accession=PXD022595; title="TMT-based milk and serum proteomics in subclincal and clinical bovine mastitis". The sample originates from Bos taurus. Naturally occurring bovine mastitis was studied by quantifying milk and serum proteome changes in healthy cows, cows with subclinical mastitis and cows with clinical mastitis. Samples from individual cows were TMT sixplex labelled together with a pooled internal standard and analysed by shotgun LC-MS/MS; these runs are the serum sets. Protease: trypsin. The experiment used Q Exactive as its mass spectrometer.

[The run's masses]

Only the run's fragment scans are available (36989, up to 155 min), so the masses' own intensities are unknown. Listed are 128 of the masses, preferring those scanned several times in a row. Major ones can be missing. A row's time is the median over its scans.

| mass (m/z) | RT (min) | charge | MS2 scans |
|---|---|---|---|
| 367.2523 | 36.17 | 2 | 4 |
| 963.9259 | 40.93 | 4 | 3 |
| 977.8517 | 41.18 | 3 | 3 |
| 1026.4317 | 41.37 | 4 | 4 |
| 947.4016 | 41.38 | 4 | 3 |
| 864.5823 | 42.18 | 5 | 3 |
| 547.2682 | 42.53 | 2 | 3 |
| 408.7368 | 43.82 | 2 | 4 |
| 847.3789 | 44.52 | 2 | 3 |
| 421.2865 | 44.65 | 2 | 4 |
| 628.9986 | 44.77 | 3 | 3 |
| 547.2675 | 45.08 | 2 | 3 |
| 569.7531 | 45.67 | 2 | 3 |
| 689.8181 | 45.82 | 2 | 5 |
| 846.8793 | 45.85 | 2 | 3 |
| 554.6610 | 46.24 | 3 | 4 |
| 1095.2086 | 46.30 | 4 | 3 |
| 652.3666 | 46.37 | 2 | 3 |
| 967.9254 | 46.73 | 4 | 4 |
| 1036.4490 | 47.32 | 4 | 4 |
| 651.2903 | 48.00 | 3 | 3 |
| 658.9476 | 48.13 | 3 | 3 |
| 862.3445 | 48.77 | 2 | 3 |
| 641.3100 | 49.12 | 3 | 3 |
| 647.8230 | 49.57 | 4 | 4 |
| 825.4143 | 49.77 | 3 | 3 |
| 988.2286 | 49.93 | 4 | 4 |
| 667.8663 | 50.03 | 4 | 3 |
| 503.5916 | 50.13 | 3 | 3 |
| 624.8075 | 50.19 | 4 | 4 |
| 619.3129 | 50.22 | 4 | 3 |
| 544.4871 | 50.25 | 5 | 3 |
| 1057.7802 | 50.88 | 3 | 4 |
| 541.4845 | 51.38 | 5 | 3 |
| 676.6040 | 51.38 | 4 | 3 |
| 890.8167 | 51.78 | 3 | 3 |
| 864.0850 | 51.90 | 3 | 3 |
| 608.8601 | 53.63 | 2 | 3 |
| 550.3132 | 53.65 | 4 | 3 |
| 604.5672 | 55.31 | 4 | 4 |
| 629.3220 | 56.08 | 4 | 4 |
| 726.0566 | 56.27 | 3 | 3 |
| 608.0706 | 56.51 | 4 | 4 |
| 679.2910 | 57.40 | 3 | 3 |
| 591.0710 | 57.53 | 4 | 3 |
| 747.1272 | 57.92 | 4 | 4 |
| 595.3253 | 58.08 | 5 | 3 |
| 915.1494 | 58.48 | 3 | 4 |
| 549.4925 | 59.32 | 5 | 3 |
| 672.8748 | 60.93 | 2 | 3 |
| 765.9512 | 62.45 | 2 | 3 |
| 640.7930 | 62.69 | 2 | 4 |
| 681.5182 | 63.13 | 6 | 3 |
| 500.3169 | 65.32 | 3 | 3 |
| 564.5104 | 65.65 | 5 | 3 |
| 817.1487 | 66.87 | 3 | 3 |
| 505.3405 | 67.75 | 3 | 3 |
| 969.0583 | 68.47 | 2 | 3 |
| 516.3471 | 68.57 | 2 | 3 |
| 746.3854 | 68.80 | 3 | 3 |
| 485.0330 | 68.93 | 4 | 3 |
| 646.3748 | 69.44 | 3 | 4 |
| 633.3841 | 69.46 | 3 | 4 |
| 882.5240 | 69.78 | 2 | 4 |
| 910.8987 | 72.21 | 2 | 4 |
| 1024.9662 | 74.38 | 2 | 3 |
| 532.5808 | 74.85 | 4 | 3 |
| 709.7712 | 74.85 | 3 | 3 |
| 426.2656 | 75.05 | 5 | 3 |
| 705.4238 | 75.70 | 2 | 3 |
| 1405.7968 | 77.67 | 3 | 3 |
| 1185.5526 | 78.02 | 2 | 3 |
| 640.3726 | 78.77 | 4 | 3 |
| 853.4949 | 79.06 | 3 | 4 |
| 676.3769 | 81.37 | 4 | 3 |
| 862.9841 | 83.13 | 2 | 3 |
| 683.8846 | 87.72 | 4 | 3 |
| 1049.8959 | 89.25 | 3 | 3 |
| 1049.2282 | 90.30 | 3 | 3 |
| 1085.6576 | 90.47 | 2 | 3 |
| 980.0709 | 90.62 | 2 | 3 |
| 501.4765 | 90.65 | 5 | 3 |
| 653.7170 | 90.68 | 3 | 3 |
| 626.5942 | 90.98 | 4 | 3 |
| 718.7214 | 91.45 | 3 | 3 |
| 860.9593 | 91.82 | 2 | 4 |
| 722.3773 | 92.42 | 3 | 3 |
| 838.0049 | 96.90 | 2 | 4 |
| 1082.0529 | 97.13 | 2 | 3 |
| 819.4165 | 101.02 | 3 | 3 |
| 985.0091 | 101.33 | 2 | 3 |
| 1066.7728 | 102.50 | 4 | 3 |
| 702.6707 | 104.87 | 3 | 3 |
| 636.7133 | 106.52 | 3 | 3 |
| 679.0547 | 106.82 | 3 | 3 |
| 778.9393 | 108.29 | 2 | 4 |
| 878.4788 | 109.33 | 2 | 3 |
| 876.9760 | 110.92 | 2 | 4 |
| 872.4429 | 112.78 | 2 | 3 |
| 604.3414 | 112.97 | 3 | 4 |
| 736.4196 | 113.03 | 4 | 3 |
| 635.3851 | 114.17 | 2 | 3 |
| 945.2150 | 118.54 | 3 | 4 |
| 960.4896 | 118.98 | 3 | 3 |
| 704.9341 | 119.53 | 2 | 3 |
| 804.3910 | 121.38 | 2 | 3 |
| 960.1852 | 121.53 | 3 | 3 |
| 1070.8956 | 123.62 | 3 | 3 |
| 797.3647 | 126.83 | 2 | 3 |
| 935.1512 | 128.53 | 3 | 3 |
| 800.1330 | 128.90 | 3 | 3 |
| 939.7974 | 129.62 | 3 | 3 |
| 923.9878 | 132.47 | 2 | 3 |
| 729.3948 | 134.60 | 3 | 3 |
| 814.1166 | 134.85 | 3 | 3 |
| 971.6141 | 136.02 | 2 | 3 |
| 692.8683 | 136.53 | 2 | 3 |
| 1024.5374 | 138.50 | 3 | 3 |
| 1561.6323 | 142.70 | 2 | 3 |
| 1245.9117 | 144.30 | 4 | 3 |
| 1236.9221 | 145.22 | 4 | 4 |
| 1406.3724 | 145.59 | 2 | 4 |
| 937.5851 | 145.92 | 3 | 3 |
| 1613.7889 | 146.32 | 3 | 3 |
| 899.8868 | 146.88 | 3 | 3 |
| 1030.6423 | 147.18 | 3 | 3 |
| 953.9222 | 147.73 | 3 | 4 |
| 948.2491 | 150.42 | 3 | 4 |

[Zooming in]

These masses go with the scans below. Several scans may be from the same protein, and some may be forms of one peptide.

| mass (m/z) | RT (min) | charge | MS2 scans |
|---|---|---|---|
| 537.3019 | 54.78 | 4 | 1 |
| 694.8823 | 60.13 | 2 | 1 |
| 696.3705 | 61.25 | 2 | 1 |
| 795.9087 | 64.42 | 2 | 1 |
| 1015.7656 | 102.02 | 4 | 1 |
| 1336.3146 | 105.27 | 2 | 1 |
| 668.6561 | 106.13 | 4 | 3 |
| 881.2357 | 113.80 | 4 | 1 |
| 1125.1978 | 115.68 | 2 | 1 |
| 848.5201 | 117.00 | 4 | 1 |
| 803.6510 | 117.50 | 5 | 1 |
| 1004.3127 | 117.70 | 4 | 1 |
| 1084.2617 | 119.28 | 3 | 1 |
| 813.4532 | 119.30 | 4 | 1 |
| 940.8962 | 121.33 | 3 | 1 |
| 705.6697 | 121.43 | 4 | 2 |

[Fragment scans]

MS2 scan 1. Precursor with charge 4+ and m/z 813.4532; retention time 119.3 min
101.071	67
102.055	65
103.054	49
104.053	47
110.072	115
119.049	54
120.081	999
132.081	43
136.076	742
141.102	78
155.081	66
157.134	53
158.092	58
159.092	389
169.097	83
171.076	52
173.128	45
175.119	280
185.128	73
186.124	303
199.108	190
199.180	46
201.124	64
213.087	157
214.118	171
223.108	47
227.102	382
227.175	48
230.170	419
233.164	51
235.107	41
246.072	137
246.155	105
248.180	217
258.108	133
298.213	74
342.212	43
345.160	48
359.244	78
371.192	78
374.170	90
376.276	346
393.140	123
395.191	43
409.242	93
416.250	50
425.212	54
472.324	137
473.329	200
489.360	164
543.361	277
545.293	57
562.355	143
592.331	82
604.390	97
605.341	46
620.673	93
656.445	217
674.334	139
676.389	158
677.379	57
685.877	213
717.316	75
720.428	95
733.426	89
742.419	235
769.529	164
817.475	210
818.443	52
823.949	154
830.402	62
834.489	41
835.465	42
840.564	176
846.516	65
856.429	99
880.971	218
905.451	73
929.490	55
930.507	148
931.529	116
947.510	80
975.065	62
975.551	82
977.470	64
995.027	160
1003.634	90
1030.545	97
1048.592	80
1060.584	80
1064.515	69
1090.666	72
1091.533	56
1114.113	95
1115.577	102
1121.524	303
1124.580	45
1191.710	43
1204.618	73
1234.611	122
Ranked matches: {"[+229.1629]-WEEPNQK[+229.1629]LYNVEATSYALLALLAR": "very strong"}
Source protein: Complement C3 (C3, Q2UVX4)
Marked peaks: 101.071 (immonium Q), 102.055 (immonium E), 136.076 (immonium Y), 158.092 (y1-17), 159.092 (immonium W), 175.119 (y1), 230.170 (intact tag), 246.155 (y2), 298.213 (internal-ALL), 342.212 (y3-17), 416.250 (b1), 472.324 (y4), 543.361 (y5), 545.293 (b2), 656.445 (y6), 674.334 (b3), 677.379 (y22^4+), 685.877 (b7^2+), 742.419 (b8^2+), 769.529 (y7), 823.949 (b9^2+), 840.564 (y8), 880.971 (b10^2+), 930.507 (b11^2+), 995.027 (b12^2+), 1003.634 (y9), 1030.545 (b13^2+), 1090.666 (y10), 1115.577 (b15-18^2+), 1124.580 (b15^2+), 1191.710 (y11)

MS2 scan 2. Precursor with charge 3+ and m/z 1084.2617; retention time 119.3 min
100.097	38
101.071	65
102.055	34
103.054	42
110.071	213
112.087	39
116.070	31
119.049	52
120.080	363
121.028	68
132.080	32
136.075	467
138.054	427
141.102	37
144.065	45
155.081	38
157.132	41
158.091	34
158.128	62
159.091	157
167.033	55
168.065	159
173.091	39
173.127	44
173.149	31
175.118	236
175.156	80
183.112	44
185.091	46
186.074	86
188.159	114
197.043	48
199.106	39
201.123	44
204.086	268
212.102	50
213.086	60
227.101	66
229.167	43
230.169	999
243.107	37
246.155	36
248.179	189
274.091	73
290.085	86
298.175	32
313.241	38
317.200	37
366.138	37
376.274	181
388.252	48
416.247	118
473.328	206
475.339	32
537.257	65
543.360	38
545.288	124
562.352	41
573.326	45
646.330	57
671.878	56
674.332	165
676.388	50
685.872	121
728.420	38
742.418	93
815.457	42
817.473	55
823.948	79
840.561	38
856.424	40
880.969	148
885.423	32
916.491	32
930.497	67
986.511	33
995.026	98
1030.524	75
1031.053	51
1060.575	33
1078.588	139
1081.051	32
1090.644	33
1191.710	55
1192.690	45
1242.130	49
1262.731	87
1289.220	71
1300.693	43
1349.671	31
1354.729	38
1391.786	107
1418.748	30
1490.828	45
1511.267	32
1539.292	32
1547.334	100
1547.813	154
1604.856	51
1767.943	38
The same neutral mass as scan 1, in a different charge state and at about the same time. The peaks in common include that scan's b12^2+, b13^2+, y1, y2, y5, y8, y10 and y11.
Ranked matches: {"[+229.1629]-WEEPNQK[+229.1629]LYNVEATSYALLALLAR": "strong"}
Source protein: Complement C3 (C3, Q2UVX4)
Marked peaks: 101.071 (immonium Q), 102.055 (immonium E), 112.087 (immonium R-17), 136.075 (immonium Y), 158.091 (y1-17), 159.091 (immonium W), 175.118 (y1), 230.169 (intact tag), 246.155 (y2), 388.252 (a1), 416.247 (b1), 543.360 (y5), 545.288 (b2), 646.330 (a3), 674.332 (b3), 685.872 (b7^2+), 742.418 (b8^2+), 823.948 (b9^2+), 840.561 (y8), 880.969 (b10^2+), 885.423 (b5), 930.497 (b11^2+), 986.511 (b12-17^2+), 995.026 (b12^2+), 1030.524 (b13^2+), 1078.588 (precursor-17^3+), 1081.051 (b14^2+), 1090.644 (y10), 1191.710 (y11), 1262.731 (y12), 1289.220 (y21^2+), 1354.729 (b19^2+), 1391.786 (y13), 1490.828 (y14), 1767.943 (y16)

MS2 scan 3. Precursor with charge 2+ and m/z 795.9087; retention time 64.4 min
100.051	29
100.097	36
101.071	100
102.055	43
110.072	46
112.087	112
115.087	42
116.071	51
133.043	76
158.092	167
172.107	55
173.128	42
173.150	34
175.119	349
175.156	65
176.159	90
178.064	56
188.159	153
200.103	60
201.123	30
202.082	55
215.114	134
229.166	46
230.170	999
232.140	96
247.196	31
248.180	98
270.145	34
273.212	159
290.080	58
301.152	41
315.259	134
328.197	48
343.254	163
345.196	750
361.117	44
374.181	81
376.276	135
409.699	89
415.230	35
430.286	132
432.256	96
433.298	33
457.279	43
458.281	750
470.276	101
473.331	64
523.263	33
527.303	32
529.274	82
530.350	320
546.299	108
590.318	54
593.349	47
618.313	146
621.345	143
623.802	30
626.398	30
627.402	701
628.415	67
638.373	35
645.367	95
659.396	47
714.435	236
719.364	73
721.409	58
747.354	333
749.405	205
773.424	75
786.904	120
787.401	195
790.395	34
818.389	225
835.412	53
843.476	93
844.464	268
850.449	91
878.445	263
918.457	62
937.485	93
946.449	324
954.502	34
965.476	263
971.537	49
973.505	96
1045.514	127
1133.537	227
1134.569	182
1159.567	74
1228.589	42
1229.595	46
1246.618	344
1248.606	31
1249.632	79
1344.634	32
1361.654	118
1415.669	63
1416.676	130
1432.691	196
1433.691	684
Ranked matches: {"[+229.1629]-DIC[+57.0215]EAQVNSLGR": "very strong"}
Source protein: Complement C3 (C3, Q2UVX4)
Marked peaks: 101.071 (immonium Q), 102.055 (immonium E), 112.087 (immonium R-17), 133.043 (immonium C(cam)), 158.092 (y1-17), 172.107 (internal-AQ-28), 173.128 (internal-SL-28), 175.119 (y1), 200.103 (internal-AQ), 201.123 (internal-SL), 202.082 (internal-NS), 215.114 (y2-17), 230.170 (intact tag), 232.140 (y2), 290.080 (internal-C[+57.0215]E), 301.152 (internal-VNS), 328.197 (y3-17), 345.196 (b1), 361.117 (internal-C[+57.0215]EA), 415.230 (y4-17), 430.286 (a2), 432.256 (y4), 458.281 (b2), 529.274 (y5-17), 546.299 (y5), 590.318 (a3), 618.313 (b3), 645.367 (y6), 719.364 (a4), 747.354 (b4), 773.424 (y7), 786.904 (precursor-18^2+), 787.401 (precursor-17^2+), 790.395 (a5), 818.389 (b5), 844.464 (y8), 918.457 (a6), 946.449 (b6), 973.505 (y9), 1045.514 (b7), 1133.537 (y10), 1159.567 (b8), 1228.589 (b9-18), 1229.595 (y11-17)
Likely co-fragmented peptide: [+229.1629]-LDYQESPPGK[+229.1629], charge 2, m/z 796.44; its peaks: 376.276 (y1), 433.298 (y2), 530.350 (y3), 621.345 (b3), 627.402 (y4), 714.435 (y5), 749.405 (b4), 843.476 (y6), 878.445 (b5), 965.476 (b6), 971.537 (y7), 1249.632 (y9)

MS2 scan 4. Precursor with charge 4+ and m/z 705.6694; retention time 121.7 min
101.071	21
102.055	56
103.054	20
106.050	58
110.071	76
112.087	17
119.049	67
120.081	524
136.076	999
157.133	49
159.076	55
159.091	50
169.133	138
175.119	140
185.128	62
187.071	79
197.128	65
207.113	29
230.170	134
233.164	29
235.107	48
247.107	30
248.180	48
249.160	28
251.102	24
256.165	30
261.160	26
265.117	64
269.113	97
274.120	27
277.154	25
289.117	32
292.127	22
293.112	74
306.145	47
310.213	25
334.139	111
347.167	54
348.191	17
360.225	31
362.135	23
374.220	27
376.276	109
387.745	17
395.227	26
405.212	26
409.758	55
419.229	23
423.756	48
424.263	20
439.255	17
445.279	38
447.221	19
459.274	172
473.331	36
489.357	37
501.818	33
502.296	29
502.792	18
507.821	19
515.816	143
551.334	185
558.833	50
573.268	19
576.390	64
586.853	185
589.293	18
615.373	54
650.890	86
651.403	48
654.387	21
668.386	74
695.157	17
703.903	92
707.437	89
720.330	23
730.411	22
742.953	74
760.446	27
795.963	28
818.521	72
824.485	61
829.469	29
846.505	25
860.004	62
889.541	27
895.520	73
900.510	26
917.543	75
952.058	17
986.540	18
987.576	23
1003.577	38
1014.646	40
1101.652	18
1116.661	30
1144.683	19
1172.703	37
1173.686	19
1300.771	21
Ranked matches: {"[+229.1629]-RPYTVAIAAYALALLGK[+229.1629]LEGDR": "very strong"}
Source protein: Complement C3 (C3, Q2UVX4)
Marked peaks: 102.055 (immonium E), 112.087 (immonium R-17), 136.076 (immonium Y), 157.133 (internal-AI-28), 159.076 (internal-EG-28), 175.119 (y1), 185.128 (internal-AI), 187.071 (internal-EG), 207.113 (internal-AY-28), 230.170 (intact tag), 233.164 (b2-18^2+), 235.107 (internal-AY), 247.107 (internal-YT-18), 256.165 (internal-AIA), 265.117 (internal-YT), 306.145 (internal-AAY), 347.167 (y3), 348.191 (internal-YAL), 374.220 (b4^2+), 419.229 (internal-IAAY), 423.756 (b5^2+), 459.274 (b6^2+), 502.296 (y7^2+), 515.816 (b7^2+), 551.334 (b8^2+), 558.833 (y8^2+), 586.853 (b9^2+), 589.293 (y5), 615.373 (y9^2+), 650.890 (y10^2+), 668.386 (b10^2+), 703.903 (b11^2+), 707.437 (y11^2+), 730.411 (b4-17), 742.953 (y12^2+), 760.446 (b12^2+), 795.963 (b13^2+), 824.485 (y13^2+), 829.469 (b5-17), 846.505 (b5), 860.004 (y14^2+), 889.541 (a6), 895.520 (y15^2+), 900.510 (b6-17), 917.543 (b6), 952.058 (y16^2+), 986.540 (y7-17), 987.576 (y17^2+), 1003.577 (y7), 1101.652 (b8), 1116.661 (y8), 1172.703 (b9), 1300.771 (y10)

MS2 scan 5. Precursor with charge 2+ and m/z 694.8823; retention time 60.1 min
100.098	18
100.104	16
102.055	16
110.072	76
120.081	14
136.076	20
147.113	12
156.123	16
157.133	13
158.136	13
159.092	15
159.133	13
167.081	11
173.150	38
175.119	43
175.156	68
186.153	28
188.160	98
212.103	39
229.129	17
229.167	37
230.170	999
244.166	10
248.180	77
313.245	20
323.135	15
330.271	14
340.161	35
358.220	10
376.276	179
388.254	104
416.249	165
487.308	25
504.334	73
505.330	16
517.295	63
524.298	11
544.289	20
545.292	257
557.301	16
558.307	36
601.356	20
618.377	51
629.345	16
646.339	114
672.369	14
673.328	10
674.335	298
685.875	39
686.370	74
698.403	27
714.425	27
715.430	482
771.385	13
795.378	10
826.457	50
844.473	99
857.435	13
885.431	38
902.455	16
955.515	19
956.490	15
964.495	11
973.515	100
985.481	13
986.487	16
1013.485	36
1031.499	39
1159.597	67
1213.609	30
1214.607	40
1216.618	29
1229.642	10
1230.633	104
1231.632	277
Relative to scan 2, this peptide measures about 1862.01 Da lighter. The peaks in common include that scan's b1, b2, b3 and b5. Shifted by that mass, divided by the ion's charge: that scan's y21^2+ to 358.220 (y4^2+ here).
Ranked matches: {"[+229.1629]-WEEPNQK[+229.1629]": "very strong"}
Source protein: Complement C3 (C3, Q2UVX4)
Marked peaks: 102.055 (immonium E), 159.092 (immonium W), 212.103 (internal-PN), 230.170 (intact tag), 340.161 (internal-PNQ), 358.220 (y4^2+), 376.276 (y1), 388.254 (a1), 416.249 (b1), 487.308 (y2-17), 504.334 (y2), 517.295 (a2), 545.292 (b2), 601.356 (y3-17), 618.377 (y3), 646.339 (a3), 674.335 (b3), 685.875 (precursor-18^2+), 686.370 (precursor-17^2+), 698.403 (y4-17), 715.430 (y4), 771.385 (b4), 826.457 (y5-18), 844.473 (y5), 857.435 (a5), 885.431 (b5), 956.490 (y6-17), 973.515 (y6), 1013.485 (b6)

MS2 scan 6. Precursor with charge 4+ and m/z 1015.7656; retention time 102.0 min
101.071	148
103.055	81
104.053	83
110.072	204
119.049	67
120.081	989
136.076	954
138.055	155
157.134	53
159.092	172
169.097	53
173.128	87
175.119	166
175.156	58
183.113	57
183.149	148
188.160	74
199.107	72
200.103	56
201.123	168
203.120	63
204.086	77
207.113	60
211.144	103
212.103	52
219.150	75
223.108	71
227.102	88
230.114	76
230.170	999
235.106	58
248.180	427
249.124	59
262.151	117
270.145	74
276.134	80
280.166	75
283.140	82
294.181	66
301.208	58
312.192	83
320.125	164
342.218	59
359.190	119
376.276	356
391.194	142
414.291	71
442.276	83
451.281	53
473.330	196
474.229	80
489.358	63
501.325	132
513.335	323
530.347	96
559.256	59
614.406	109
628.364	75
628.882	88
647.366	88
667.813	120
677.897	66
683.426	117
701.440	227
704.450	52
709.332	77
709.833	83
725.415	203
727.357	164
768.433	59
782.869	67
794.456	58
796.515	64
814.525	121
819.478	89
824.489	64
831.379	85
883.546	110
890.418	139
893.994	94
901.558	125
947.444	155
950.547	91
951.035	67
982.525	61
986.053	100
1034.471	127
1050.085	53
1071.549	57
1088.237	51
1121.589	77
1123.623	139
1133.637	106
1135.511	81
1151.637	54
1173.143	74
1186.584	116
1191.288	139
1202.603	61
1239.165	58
Ranked matches: {"[+229.1629]-YYGGGYGSTQATFMVFQALAQYQK[+229.1629]DVPDHK[+229.1629] selected as M+2": "moderate", "[+229.1629]-YYGGGYGSTQ[+0.9840]ATFMVFQALAQYQK[+229.1629]DVPDHK[+229.1629] selected as M+1": "very weak"}
The extra dalton could be deamidation or an isotope peak.
Source protein: Complement C3 (C3, Q2UVX4)
Marked peaks, taking the likeliest candidate: 101.071 (immonium Q), 104.053 (immonium M), 110.072 (immonium H), 120.081 (immonium F), 136.076 (immonium Y), 230.170 (intact tag), 376.276 (y1), 513.335 (y2), 628.364 (y3), 725.415 (y4), 727.357 (b5), 794.456 (y9^2+), 824.489 (y5), 890.418 (b6), 893.994 (y11^2+), 947.444 (b7), 950.547 (y12^2+), 986.053 (y13^2+), 1034.471 (b8), 1050.085 (y14^2+), 1123.623 (y15^2+), 1135.511 (b9), 1173.143 (y16^2+)

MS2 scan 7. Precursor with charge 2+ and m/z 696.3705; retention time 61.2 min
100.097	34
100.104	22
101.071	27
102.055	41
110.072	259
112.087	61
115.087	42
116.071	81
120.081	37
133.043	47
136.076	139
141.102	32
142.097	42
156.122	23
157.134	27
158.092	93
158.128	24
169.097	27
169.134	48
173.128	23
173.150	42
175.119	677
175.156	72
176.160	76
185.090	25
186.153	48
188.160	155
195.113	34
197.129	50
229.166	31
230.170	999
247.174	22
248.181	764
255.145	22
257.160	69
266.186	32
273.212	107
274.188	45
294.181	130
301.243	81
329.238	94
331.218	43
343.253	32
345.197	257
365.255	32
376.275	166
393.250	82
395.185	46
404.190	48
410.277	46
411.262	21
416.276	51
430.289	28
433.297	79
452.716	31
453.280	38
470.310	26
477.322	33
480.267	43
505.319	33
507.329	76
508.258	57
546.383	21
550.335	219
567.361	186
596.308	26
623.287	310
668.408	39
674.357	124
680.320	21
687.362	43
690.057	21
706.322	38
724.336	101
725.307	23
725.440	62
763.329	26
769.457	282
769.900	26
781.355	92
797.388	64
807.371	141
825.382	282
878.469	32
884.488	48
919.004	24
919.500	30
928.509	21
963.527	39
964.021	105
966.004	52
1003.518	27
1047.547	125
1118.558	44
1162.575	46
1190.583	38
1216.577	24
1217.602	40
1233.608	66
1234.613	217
Ranked matches: {"[+229.1629]-DYDTTPPVVR": "very strong"}
Source protein: Complement C3 (C3, Q2UVX4)
Marked peaks: 112.087 (immonium R-17), 136.076 (immonium Y), 158.092 (y1-17), 175.119 (y1), 230.170 (intact tag), 257.160 (y2-17), 274.188 (y2), 294.181 (internal-PPV), 345.197 (b1), 393.250 (internal-PPVV), 453.280 (y4-17), 470.310 (y4), 480.267 (a2), 508.258 (b2), 550.335 (y5-17), 567.361 (y5), 623.287 (b3), 668.408 (y6), 687.362 (precursor-18^2+), 706.322 (b4-18), 724.336 (b4), 769.457 (y7), 797.388 (a5), 807.371 (b5-18), 825.382 (b5), 884.488 (y8), 1047.547 (y9), 1118.558 (b8)

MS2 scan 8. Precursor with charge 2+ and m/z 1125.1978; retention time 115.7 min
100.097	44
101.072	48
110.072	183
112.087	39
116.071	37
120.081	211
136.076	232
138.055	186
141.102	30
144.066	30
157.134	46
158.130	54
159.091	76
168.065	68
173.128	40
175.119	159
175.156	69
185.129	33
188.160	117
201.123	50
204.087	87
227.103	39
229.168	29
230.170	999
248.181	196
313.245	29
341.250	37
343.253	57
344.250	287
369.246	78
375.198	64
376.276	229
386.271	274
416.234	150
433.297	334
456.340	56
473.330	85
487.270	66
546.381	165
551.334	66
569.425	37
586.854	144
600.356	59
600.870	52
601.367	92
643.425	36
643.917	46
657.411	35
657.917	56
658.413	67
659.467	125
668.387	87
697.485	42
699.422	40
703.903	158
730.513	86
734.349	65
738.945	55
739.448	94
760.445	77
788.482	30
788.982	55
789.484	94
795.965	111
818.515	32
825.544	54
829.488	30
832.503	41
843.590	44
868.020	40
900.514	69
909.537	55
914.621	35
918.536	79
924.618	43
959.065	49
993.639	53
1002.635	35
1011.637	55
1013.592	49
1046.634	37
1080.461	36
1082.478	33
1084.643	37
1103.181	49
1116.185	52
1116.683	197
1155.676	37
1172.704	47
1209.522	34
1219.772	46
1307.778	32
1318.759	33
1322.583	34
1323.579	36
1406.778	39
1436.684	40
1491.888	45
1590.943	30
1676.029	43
Relative to scan 4, this peptide measures about 570.27 Da lighter. Recurring here: that scan's b8^2+, b9, b9^2+, b10^2+, b11^2+, b12^2+ and b13^2+. Shifted by that mass: scan 4's y8 to 546.381 (y3 here), y10 to 730.513 (y5 here).
Ranked matches: {"[+229.1629]-RPYTVAIAAYALALLGK[+229.1629]": "very strong"}
Source protein: Complement C3 (C3, Q2UVX4)
Marked peaks: 112.087 (immonium R-17), 136.076 (immonium Y), 230.170 (intact tag), 376.276 (y1), 386.271 (b1), 433.297 (y2), 546.381 (y3), 551.334 (b8^2+), 586.854 (b9^2+), 658.413 (y11-17^2+), 659.467 (y4), 668.387 (b10^2+), 703.903 (b11^2+), 730.513 (y5), 760.445 (b12^2+), 795.965 (b13^2+), 829.488 (b5-17), 843.590 (y6), 900.514 (b6-17), 914.621 (y7), 1013.592 (b7-17), 1084.643 (b8-17), 1116.185 (precursor-18^2+), 1116.683 (precursor-17^2+), 1155.676 (b9-17), 1172.704 (b9), 1219.772 (y10), 1590.943 (b13)

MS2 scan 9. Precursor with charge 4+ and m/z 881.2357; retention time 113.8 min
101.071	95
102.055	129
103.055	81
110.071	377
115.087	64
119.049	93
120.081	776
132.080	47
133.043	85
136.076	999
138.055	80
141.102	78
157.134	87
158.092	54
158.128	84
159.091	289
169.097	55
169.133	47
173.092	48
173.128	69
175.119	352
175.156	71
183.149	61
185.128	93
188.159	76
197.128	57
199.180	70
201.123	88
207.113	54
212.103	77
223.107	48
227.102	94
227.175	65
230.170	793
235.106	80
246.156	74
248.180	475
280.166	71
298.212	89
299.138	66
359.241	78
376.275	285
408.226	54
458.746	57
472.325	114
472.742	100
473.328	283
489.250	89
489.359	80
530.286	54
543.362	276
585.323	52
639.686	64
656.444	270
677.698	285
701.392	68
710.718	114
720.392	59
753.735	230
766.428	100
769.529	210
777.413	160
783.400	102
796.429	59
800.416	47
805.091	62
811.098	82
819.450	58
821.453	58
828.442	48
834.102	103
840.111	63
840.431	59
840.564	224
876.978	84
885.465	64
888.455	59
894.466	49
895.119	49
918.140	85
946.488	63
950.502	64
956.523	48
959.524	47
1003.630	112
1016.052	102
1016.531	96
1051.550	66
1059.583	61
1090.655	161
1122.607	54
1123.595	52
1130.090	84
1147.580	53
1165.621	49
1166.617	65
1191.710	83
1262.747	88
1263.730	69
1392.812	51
Ranked matches: {"[+229.1629]-NRWEEPN[+0.9840]QK[+229.1629]LYNVEATSYALLALLAR": "weak", "[+229.1629]-NRWEEPNQK[+229.1629]LYNVEATSYALLALLAR selected as M+1": "very weak", "[+229.1629]-NRWEEPNQ[+0.9840]K[+229.1629]LYNVEATSYALLALLAR": "very weak", "[+229.1629]-N[+0.9840]RWEEPNQK[+229.1629]LYNVEATSYALLALLAR": "very weak"}
The extra dalton could be deamidation or an isotope peak.
Source protein: Complement C3 (C3, Q2UVX4)
Marked peaks, taking the likeliest candidate: 101.071 (immonium Q), 102.055 (immonium E), 136.076 (immonium Y), 158.092 (y1-17), 159.091 (immonium W), 175.119 (y1), 230.170 (intact tag), 246.156 (y2), 298.212 (internal-ALL), 359.241 (y3), 408.226 (b4^2+), 472.325 (y4), 472.742 (b5^2+), 543.362 (y5), 656.444 (y6), 769.529 (y7), 840.431 (b17^3+), 840.564 (y8), 876.978 (precursor-17^4+), 950.502 (b11-18^2+), 959.524 (b11^2+), 1003.630 (y9), 1016.531 (b12^2+), 1090.655 (y10), 1191.710 (y11), 1262.747 (y12)

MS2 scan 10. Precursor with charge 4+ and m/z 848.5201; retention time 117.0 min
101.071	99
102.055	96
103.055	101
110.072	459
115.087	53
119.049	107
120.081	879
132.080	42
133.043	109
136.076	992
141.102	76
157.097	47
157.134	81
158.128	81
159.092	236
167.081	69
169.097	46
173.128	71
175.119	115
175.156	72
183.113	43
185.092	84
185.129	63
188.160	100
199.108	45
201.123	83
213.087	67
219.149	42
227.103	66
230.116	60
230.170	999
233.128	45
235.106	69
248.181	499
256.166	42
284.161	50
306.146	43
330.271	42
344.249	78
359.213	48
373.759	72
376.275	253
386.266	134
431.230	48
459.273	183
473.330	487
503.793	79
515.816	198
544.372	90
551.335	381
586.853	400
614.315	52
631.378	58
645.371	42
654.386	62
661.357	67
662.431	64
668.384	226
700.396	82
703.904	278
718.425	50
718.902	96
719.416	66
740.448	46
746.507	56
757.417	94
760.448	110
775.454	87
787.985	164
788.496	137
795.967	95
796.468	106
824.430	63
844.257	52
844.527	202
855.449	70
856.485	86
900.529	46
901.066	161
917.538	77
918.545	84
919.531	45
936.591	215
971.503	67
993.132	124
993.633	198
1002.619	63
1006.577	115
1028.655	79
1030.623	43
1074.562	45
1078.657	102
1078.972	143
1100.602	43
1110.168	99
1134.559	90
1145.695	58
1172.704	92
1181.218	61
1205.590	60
Compared with scan 4, this peptide measures about 571.40 Da heavier. Shared peaks include that scan's b7^2+, b8^2+, b9, b9^2+, b10^2+, b11^2+, b12^2+ and b13^2+. Shifted by that mass, divided by the ion's charge: that scan's y1 to 746.507 (y4 here), y7^2+ to 787.985 (y10^2+ here), y8^2+ to 844.527 (y11^2+ here), y9^2+ to 901.066 (y12^2+ here), y10^2+ to 936.591 (y13^2+ here).
Ranked matches: {"[+229.1629]-RPYTVAIAAYALALLGK[+229.1629]LEGDRLTK[+229.1629]": "very strong"}
Source protein: Complement C3 (C3, Q2UVX4)
Marked peaks: 102.055 (immonium E), 136.076 (immonium Y), 230.170 (intact tag), 256.166 (internal-AIA), 306.146 (internal-AAY), 373.759 (y4^2+), 376.275 (y1), 386.266 (b1), 459.273 (b6^2+), 515.816 (b7^2+), 551.335 (b8^2+), 586.853 (b9^2+), 662.431 (y14^3+), 668.384 (b10^2+), 703.904 (b11^2+), 740.448 (y16^3+), 746.507 (y4), 760.448 (b12^2+), 787.985 (y10^2+), 795.967 (b13^2+), 796.468 (b13^2+ M+1), 844.257 (precursor-17^4+), 844.527 (y11^2+), 900.529 (b6-17), 901.066 (y12^2+), 917.538 (b6), 918.545 (y6), 936.591 (y13^2+), 993.132 (y14^2+), 993.633 (y14^2+ M+1), 1028.655 (y15^2+), 1030.623 (b7), 1110.168 (y16^2+), 1145.695 (y17^2+), 1172.704 (b9), 1181.218 (y18^2+)

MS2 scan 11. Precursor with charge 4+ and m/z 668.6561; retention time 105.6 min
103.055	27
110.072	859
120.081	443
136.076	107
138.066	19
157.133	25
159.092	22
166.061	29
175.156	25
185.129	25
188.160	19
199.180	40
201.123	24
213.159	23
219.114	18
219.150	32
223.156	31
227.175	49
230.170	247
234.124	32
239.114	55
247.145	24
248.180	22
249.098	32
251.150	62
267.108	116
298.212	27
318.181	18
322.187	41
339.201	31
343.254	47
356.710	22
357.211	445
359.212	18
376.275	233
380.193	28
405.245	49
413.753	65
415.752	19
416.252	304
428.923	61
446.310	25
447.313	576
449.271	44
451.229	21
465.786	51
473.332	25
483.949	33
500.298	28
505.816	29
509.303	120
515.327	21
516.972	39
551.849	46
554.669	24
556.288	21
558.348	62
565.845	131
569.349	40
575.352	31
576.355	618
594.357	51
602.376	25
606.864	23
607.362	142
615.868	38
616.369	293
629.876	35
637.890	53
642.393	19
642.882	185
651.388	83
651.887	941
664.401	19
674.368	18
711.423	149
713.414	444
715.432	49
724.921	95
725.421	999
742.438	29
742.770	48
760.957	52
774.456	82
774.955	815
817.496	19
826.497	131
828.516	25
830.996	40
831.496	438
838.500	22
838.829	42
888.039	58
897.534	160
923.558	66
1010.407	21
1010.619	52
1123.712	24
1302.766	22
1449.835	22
Ranked matches: {"[+229.1629]-EK[+229.1629]DVSLTAFVLIALHEAK[+229.1629]": "very strong"}
Source protein: Complement C3 (C3, Q2UVX4)
Marked peaks: 110.072 (immonium H), 120.081 (immonium F), 157.133 (internal-IA-28), 185.129 (internal-IA), 199.180 (internal-LI-28), 201.123 (internal-SL), 213.159 (internal-VL), 219.114 (internal-AF), 219.150 (internal-FV-28), 223.156 (internal-LH-28), 227.175 (internal-LI), 230.170 (intact tag), 239.114 (internal-HE-28), 247.145 (internal-FV), 249.098 (internal-HE-18), 251.150 (internal-LH), 267.108 (internal-HE), 298.212 (internal-LIA), 318.181 (internal-AFV), 322.187 (internal-ALH), 357.211 (y4^2+), 359.212 (b1), 376.275 (y1), 380.193 (internal-LHE), 413.753 (y5^2+), 416.252 (b3^2+), 447.313 (y2), 449.271 (y6^2+), 451.229 (internal-ALHE), 465.786 (b4^2+), 500.298 (b5-18^2+), 505.816 (y7^2+), 509.303 (b5^2+), 558.348 (y3-18), 565.845 (b6^2+), 576.355 (y3), 607.362 (b7-18^2+), 616.369 (b7^2+), 642.882 (b8-18^2+), 651.887 (b8^2+), 664.401 (precursor-17^4+), 713.414 (y4), 725.421 (b9^2+), 742.438 (b16^3+), 742.770 (b16^3+ M+1), 774.955 (b10^2+), 826.497 (y5), 831.496 (b3), 888.039 (b12^2+), 897.534 (y6), 923.558 (b13^2+), 1010.619 (y7), 1123.712 (y8), 1302.766 (b8), 1449.835 (b9)

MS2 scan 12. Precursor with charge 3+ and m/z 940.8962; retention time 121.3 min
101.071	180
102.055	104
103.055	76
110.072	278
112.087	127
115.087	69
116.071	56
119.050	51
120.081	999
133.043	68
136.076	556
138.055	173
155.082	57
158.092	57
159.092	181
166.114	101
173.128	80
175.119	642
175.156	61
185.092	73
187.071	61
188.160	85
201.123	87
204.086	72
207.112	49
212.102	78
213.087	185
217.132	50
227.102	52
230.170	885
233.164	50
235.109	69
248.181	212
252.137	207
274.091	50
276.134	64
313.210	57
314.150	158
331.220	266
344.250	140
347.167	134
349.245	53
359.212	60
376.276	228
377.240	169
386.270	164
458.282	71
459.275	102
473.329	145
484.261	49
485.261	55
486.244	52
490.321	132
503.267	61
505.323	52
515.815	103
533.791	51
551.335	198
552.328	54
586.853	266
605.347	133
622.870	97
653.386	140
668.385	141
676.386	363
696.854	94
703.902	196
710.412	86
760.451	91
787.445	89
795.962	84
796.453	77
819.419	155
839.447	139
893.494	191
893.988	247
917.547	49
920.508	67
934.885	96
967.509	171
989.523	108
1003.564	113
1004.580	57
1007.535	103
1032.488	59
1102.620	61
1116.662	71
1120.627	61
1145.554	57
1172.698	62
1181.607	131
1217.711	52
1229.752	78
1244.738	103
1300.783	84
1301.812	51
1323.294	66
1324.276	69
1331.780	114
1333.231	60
Ranked matches: {"[+229.1629]-RPYTVAIAAYALALLGK[+229.1629]LEGDR selected as M+1": "very strong"}
Source protein: Complement C3 (C3, Q2UVX4)
Marked peaks: 102.055 (immonium E), 112.087 (immonium R-17), 136.076 (immonium Y), 158.092 (y1-17), 175.119 (y1), 230.170 (intact tag), 233.164 (b2-18^2+), 347.167 (y3), 386.270 (b1), 459.275 (b6^2+), 515.815 (b7^2+), 551.335 (b8^2+), 586.853 (b9^2+), 668.385 (b10^2+), 703.902 (b11^2+), 760.451 (b12^2+), 787.445 (b13-17^2+), 795.962 (b13^2+), 917.547 (b6), 934.885 (precursor-17^3+), 1003.564 (y7), 1116.662 (y8), 1172.698 (b9), 1217.711 (y21^2+), 1229.752 (y9), 1300.783 (y10), 1323.294 (b21^2+)

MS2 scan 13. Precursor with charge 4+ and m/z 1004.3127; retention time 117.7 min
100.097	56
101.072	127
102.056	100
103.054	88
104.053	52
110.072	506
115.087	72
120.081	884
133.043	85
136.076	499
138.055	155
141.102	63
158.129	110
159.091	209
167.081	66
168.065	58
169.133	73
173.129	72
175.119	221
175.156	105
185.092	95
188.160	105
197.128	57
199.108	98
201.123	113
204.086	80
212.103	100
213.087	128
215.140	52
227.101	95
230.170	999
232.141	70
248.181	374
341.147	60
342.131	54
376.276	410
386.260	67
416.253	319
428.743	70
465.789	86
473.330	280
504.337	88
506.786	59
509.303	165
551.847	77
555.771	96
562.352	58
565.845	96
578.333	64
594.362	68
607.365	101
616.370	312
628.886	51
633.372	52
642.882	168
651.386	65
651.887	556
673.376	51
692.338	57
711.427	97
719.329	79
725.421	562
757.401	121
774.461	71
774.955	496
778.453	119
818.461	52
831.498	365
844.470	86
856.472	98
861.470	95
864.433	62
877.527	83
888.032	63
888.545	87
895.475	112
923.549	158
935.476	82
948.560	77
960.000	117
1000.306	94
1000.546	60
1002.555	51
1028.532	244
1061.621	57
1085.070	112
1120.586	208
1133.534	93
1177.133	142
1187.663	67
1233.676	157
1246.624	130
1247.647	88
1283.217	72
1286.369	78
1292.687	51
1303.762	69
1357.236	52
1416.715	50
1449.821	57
Against scan 11, the neutral mass is about 1342.63 Da heavier. Recurring here: scan 11's b4^2+, b5^2+, b6^2+, b7^2+, b8^2+, b9^2+, b10^2+ and b12^2+. Shifted by that mass, divided by the ion's charge: that scan's y4^2+ to 1028.532 (y16^2+ here), y5^2+ to 1085.070 (y17^2+ here), y6^2+ to 1120.586 (y18^2+ here), y7^2+ to 1177.133 (y19^2+ here).
Ranked matches: {"[+229.1629]-EK[+229.1629]DVSLTAFVLIALHEAK[+229.1629]DIC[+57.0215]EAQVNSLGR": "very strong"}
Source protein: Complement C3 (C3, Q2UVX4)
Marked peaks: 101.072 (immonium Q), 102.056 (immonium E), 110.072 (immonium H), 120.081 (immonium F), 133.043 (immonium C(cam)), 173.129 (internal-SL-28), 175.119 (y1), 197.128 (internal-LT-18), 201.123 (internal-SL), 215.140 (internal-LT), 230.170 (intact tag), 232.141 (y2), 416.253 (b3^2+), 465.789 (b4^2+), 509.303 (b5^2+), 565.845 (b6^2+), 607.365 (b7-18^2+), 616.370 (b7^2+), 642.882 (b8-18^2+), 651.887 (b8^2+), 673.376 (internal-EAK[+229.1629]D), 725.421 (b9^2+), 774.955 (b10^2+), 831.498 (b3), 844.470 (y8), 888.032 (b12^2+), 895.475 (y14^2+), 960.000 (y15^2+), 1028.532 (y16^2+), 1085.070 (y17^2+), 1120.586 (y18^2+), 1133.534 (y10), 1177.133 (y19^2+), 1233.676 (y20^2+), 1246.624 (y11), 1283.217 (y21^2+)

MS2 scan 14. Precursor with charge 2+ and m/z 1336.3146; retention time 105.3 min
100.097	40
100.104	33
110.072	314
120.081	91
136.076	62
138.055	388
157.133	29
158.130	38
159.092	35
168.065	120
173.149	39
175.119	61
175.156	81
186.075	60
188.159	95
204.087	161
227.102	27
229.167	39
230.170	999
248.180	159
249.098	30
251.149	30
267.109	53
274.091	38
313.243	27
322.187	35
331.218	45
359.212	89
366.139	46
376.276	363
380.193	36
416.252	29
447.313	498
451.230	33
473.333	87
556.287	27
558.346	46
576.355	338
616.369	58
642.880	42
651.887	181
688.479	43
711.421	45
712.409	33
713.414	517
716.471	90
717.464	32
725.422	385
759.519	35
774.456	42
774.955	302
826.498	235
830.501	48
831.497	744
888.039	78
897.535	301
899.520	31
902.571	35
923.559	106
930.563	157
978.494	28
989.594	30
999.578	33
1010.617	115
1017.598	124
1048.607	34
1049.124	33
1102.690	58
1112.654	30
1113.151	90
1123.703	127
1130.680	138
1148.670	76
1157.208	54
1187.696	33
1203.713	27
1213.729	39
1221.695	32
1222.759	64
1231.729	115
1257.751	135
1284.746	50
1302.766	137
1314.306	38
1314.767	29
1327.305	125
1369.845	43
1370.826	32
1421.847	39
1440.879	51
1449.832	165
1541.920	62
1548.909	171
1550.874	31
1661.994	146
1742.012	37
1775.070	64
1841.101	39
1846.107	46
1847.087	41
The same neutral mass as scan 11, at another charge and at about the same time. Recurring here: scan 11's y1, y2, y3, y4, y5, y6, y7 and y8.
Ranked matches: {"[+229.1629]-EK[+229.1629]DVSLTAFVLIALHEAK[+229.1629]": "strong"}
Source protein: Complement C3 (C3, Q2UVX4)
Marked peaks: 110.072 (immonium H), 120.081 (immonium F), 230.170 (intact tag), 249.098 (internal-HE-18), 251.149 (internal-LH), 267.109 (internal-HE), 322.187 (internal-ALH), 331.218 (a1), 359.212 (b1), 376.276 (y1), 380.193 (internal-LHE), 447.313 (y2), 451.230 (internal-ALHE), 558.346 (y3-18), 576.355 (y3), 688.479 (a2), 713.414 (y4), 716.471 (b2), 725.422 (b9^2+), 774.955 (b10^2+), 826.498 (y5), 831.497 (b3), 888.039 (b12^2+), 897.535 (y6), 902.571 (a4), 923.559 (b13^2+), 930.563 (b4), 999.578 (b5-18), 1010.617 (y7), 1017.598 (b5), 1102.690 (a6), 1113.151 (b16^2+), 1123.703 (y8), 1130.680 (b6), 1148.670 (b17^2+), 1157.208 (y17^2+), 1213.729 (b7-18), 1231.729 (b7), 1284.746 (b8-18), 1302.766 (b8), 1327.305 (precursor-18^2+), 1369.845 (y10), 1421.847 (a9), 1440.879 (y11), 1449.832 (b9), 1541.920 (y12), 1548.909 (b10), 1661.994 (b11), 1775.070 (b12), 1841.101 (y15), 1846.107 (b13)

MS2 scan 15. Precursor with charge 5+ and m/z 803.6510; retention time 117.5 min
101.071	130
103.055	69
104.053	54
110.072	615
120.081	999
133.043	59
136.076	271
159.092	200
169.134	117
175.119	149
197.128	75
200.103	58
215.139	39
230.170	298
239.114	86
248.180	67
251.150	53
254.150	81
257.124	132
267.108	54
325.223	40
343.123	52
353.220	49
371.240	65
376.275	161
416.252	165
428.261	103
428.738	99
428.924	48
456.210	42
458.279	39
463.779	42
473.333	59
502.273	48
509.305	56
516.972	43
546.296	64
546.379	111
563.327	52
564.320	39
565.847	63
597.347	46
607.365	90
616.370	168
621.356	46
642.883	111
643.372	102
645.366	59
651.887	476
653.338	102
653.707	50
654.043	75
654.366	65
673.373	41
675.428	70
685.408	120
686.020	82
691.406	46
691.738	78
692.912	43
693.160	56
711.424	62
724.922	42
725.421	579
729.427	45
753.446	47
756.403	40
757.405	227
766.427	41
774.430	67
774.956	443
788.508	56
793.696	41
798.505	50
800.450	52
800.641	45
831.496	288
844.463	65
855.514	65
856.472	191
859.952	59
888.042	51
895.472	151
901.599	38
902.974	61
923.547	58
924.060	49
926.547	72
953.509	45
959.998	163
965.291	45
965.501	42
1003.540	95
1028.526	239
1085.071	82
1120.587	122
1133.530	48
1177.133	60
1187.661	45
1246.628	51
The same neutral mass as scan 13, at another charge and at about the same time. Shared peaks include that scan's y10, y11, y14^2+, y15^2+, y16^2+, y17^2+, y18^2+ and y19^2+.
Ranked matches: {"[+229.1629]-EK[+229.1629]DVSLTAFVLIALHEAK[+229.1629]DIC[+57.0215]EAQVNSLGR": "very strong"}
Source protein: Complement C3 (C3, Q2UVX4)
Marked peaks: 101.071 (immonium Q), 110.072 (immonium H), 120.081 (immonium F), 133.043 (immonium C(cam)), 175.119 (y1), 197.128 (internal-LT-18), 200.103 (internal-AQ), 215.139 (internal-LT), 230.170 (intact tag), 239.114 (internal-HE-28), 251.150 (internal-LH), 267.108 (internal-HE), 416.252 (b3^2+), 509.305 (b5^2+), 546.296 (y5), 565.847 (b6^2+), 607.365 (b7-18^2+), 616.370 (b7^2+), 642.883 (b8-18^2+), 643.372 (b8-17^2+), 645.366 (y6), 651.887 (b8^2+), 673.373 (internal-EAK[+229.1629]D), 686.020 (y16^3+), 725.421 (b9^2+), 756.403 (y7-17), 774.956 (b10^2+), 831.496 (b3), 844.463 (y8), 859.952 (y13^2+), 888.042 (b12^2+), 895.472 (y14^2+), 923.547 (b13^2+), 959.998 (y15^2+), 1028.526 (y16^2+), 1085.071 (y17^2+), 1120.587 (y18^2+), 1133.530 (y10), 1177.133 (y19^2+), 1246.628 (y11)

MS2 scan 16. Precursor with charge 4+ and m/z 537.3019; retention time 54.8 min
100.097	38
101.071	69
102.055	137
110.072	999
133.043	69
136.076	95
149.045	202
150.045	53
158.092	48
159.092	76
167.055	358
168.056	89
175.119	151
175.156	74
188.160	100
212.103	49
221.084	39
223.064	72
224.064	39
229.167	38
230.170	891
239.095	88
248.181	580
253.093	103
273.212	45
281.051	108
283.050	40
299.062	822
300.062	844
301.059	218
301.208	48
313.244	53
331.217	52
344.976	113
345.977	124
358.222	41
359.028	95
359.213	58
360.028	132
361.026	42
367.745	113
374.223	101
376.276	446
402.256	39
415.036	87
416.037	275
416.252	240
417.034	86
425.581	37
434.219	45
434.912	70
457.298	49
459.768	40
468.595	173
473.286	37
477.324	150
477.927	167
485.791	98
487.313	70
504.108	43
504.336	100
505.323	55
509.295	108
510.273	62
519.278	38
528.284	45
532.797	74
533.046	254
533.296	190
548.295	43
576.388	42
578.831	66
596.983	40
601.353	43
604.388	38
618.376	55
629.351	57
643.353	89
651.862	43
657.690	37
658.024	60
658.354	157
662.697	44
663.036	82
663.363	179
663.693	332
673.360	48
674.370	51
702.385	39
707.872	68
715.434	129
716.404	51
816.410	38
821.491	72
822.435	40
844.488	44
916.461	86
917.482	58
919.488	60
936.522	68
Relative to scan 5, the neutral mass is about 757.43 Da heavier. The peaks in common include scan 5's y1, y2, y3, y4, y4^2+ and y5.
Ranked matches: {"[+229.1629]-EK[+229.1629]N[+0.9840]RWEEPNQK[+229.1629]": "very strong"}
Source protein: Complement C3 (C3, Q2UVX4)
Marked peaks: 101.071 (immonium Q), 102.055 (immonium E), 159.092 (immonium W), 230.170 (intact tag), 331.217 (a1), 358.222 (y4^2+), 359.213 (b1), 376.276 (y1), 416.252 (b3^2+), 434.912 (b6^3+), 477.927 (b7^3+), 485.791 (b4-17^2+), 487.313 (y2-17), 504.336 (y2), 510.273 (b8^3+), 532.797 (precursor-18^4+), 533.046 (precursor-17^4+), 533.296 (precursor-17^4+ M+1), 548.295 (b9^3+), 578.831 (b5-17^2+), 601.353 (y3-17), 618.376 (y3), 643.353 (b6-17^2+), 651.862 (b6^2+), 658.354 (y8^2+), 707.872 (b7-17^2+), 715.434 (y4), 844.488 (y5)

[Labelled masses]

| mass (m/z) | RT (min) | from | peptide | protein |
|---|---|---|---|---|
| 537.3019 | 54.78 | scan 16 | [+229.1629]-EK[+229.1629]N[+0.9840]RWEEPNQK[+229.1629] | C3 |
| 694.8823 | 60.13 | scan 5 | [+229.1629]-WEEPNQK[+229.1629] | C3 |
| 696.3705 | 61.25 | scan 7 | [+229.1629]-DYDTTPPVVR | C3 |
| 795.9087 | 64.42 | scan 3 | [+229.1629]-DIC[+57.0215]EAQVNSLGR | C3 |
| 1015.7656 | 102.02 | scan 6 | [+229.1629]-YYGGGYGSTQATFMVFQALAQYQK[+229.1629]DVPDHK[+229.1629] selected as M+2 (uncertain) | C3 |
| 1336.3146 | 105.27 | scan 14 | [+229.1629]-EK[+229.1629]DVSLTAFVLIALHEAK[+229.1629] | C3 |
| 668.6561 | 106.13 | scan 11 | [+229.1629]-EK[+229.1629]DVSLTAFVLIALHEAK[+229.1629] | C3 |
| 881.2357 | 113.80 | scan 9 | [+229.1629]-NRWEEPN[+0.9840]QK[+229.1629]LYNVEATSYALLALLAR (uncertain) | C3 |
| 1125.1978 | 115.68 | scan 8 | [+229.1629]-RPYTVAIAAYALALLGK[+229.1629] | C3 |
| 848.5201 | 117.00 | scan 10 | [+229.1629]-RPYTVAIAAYALALLGK[+229.1629]LEGDRLTK[+229.1629] | C3 |
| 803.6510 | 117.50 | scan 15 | [+229.1629]-EK[+229.1629]DVSLTAFVLIALHEAK[+229.1629]DIC[+57.0215]EAQVNSLGR | C3 |
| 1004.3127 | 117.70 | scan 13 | [+229.1629]-EK[+229.1629]DVSLTAFVLIALHEAK[+229.1629]DIC[+57.0215]EAQVNSLGR | C3 |
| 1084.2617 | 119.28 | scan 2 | [+229.1629]-WEEPNQK[+229.1629]LYNVEATSYALLALLAR | C3 |
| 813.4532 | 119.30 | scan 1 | [+229.1629]-WEEPNQK[+229.1629]LYNVEATSYALLALLAR | C3 |
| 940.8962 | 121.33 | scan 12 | [+229.1629]-RPYTVAIAAYALALLGK[+229.1629]LEGDR selected as M+1 | C3 |
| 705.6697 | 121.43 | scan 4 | [+229.1629]-RPYTVAIAAYALALLGK[+229.1629]LEGDR | C3 |

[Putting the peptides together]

- Scans 1, 2, 3, 4, 5, 6, 7, 8, 9, 10, 11, 12, 13, 14, 15 and 16: 12 peptides of Complement C3 (C3, Q2UVX4). These scans cover residues 1137-1166, 1184-1208, 1215-1242, 1244-1253 and 1260-1289 of its 1661 residues.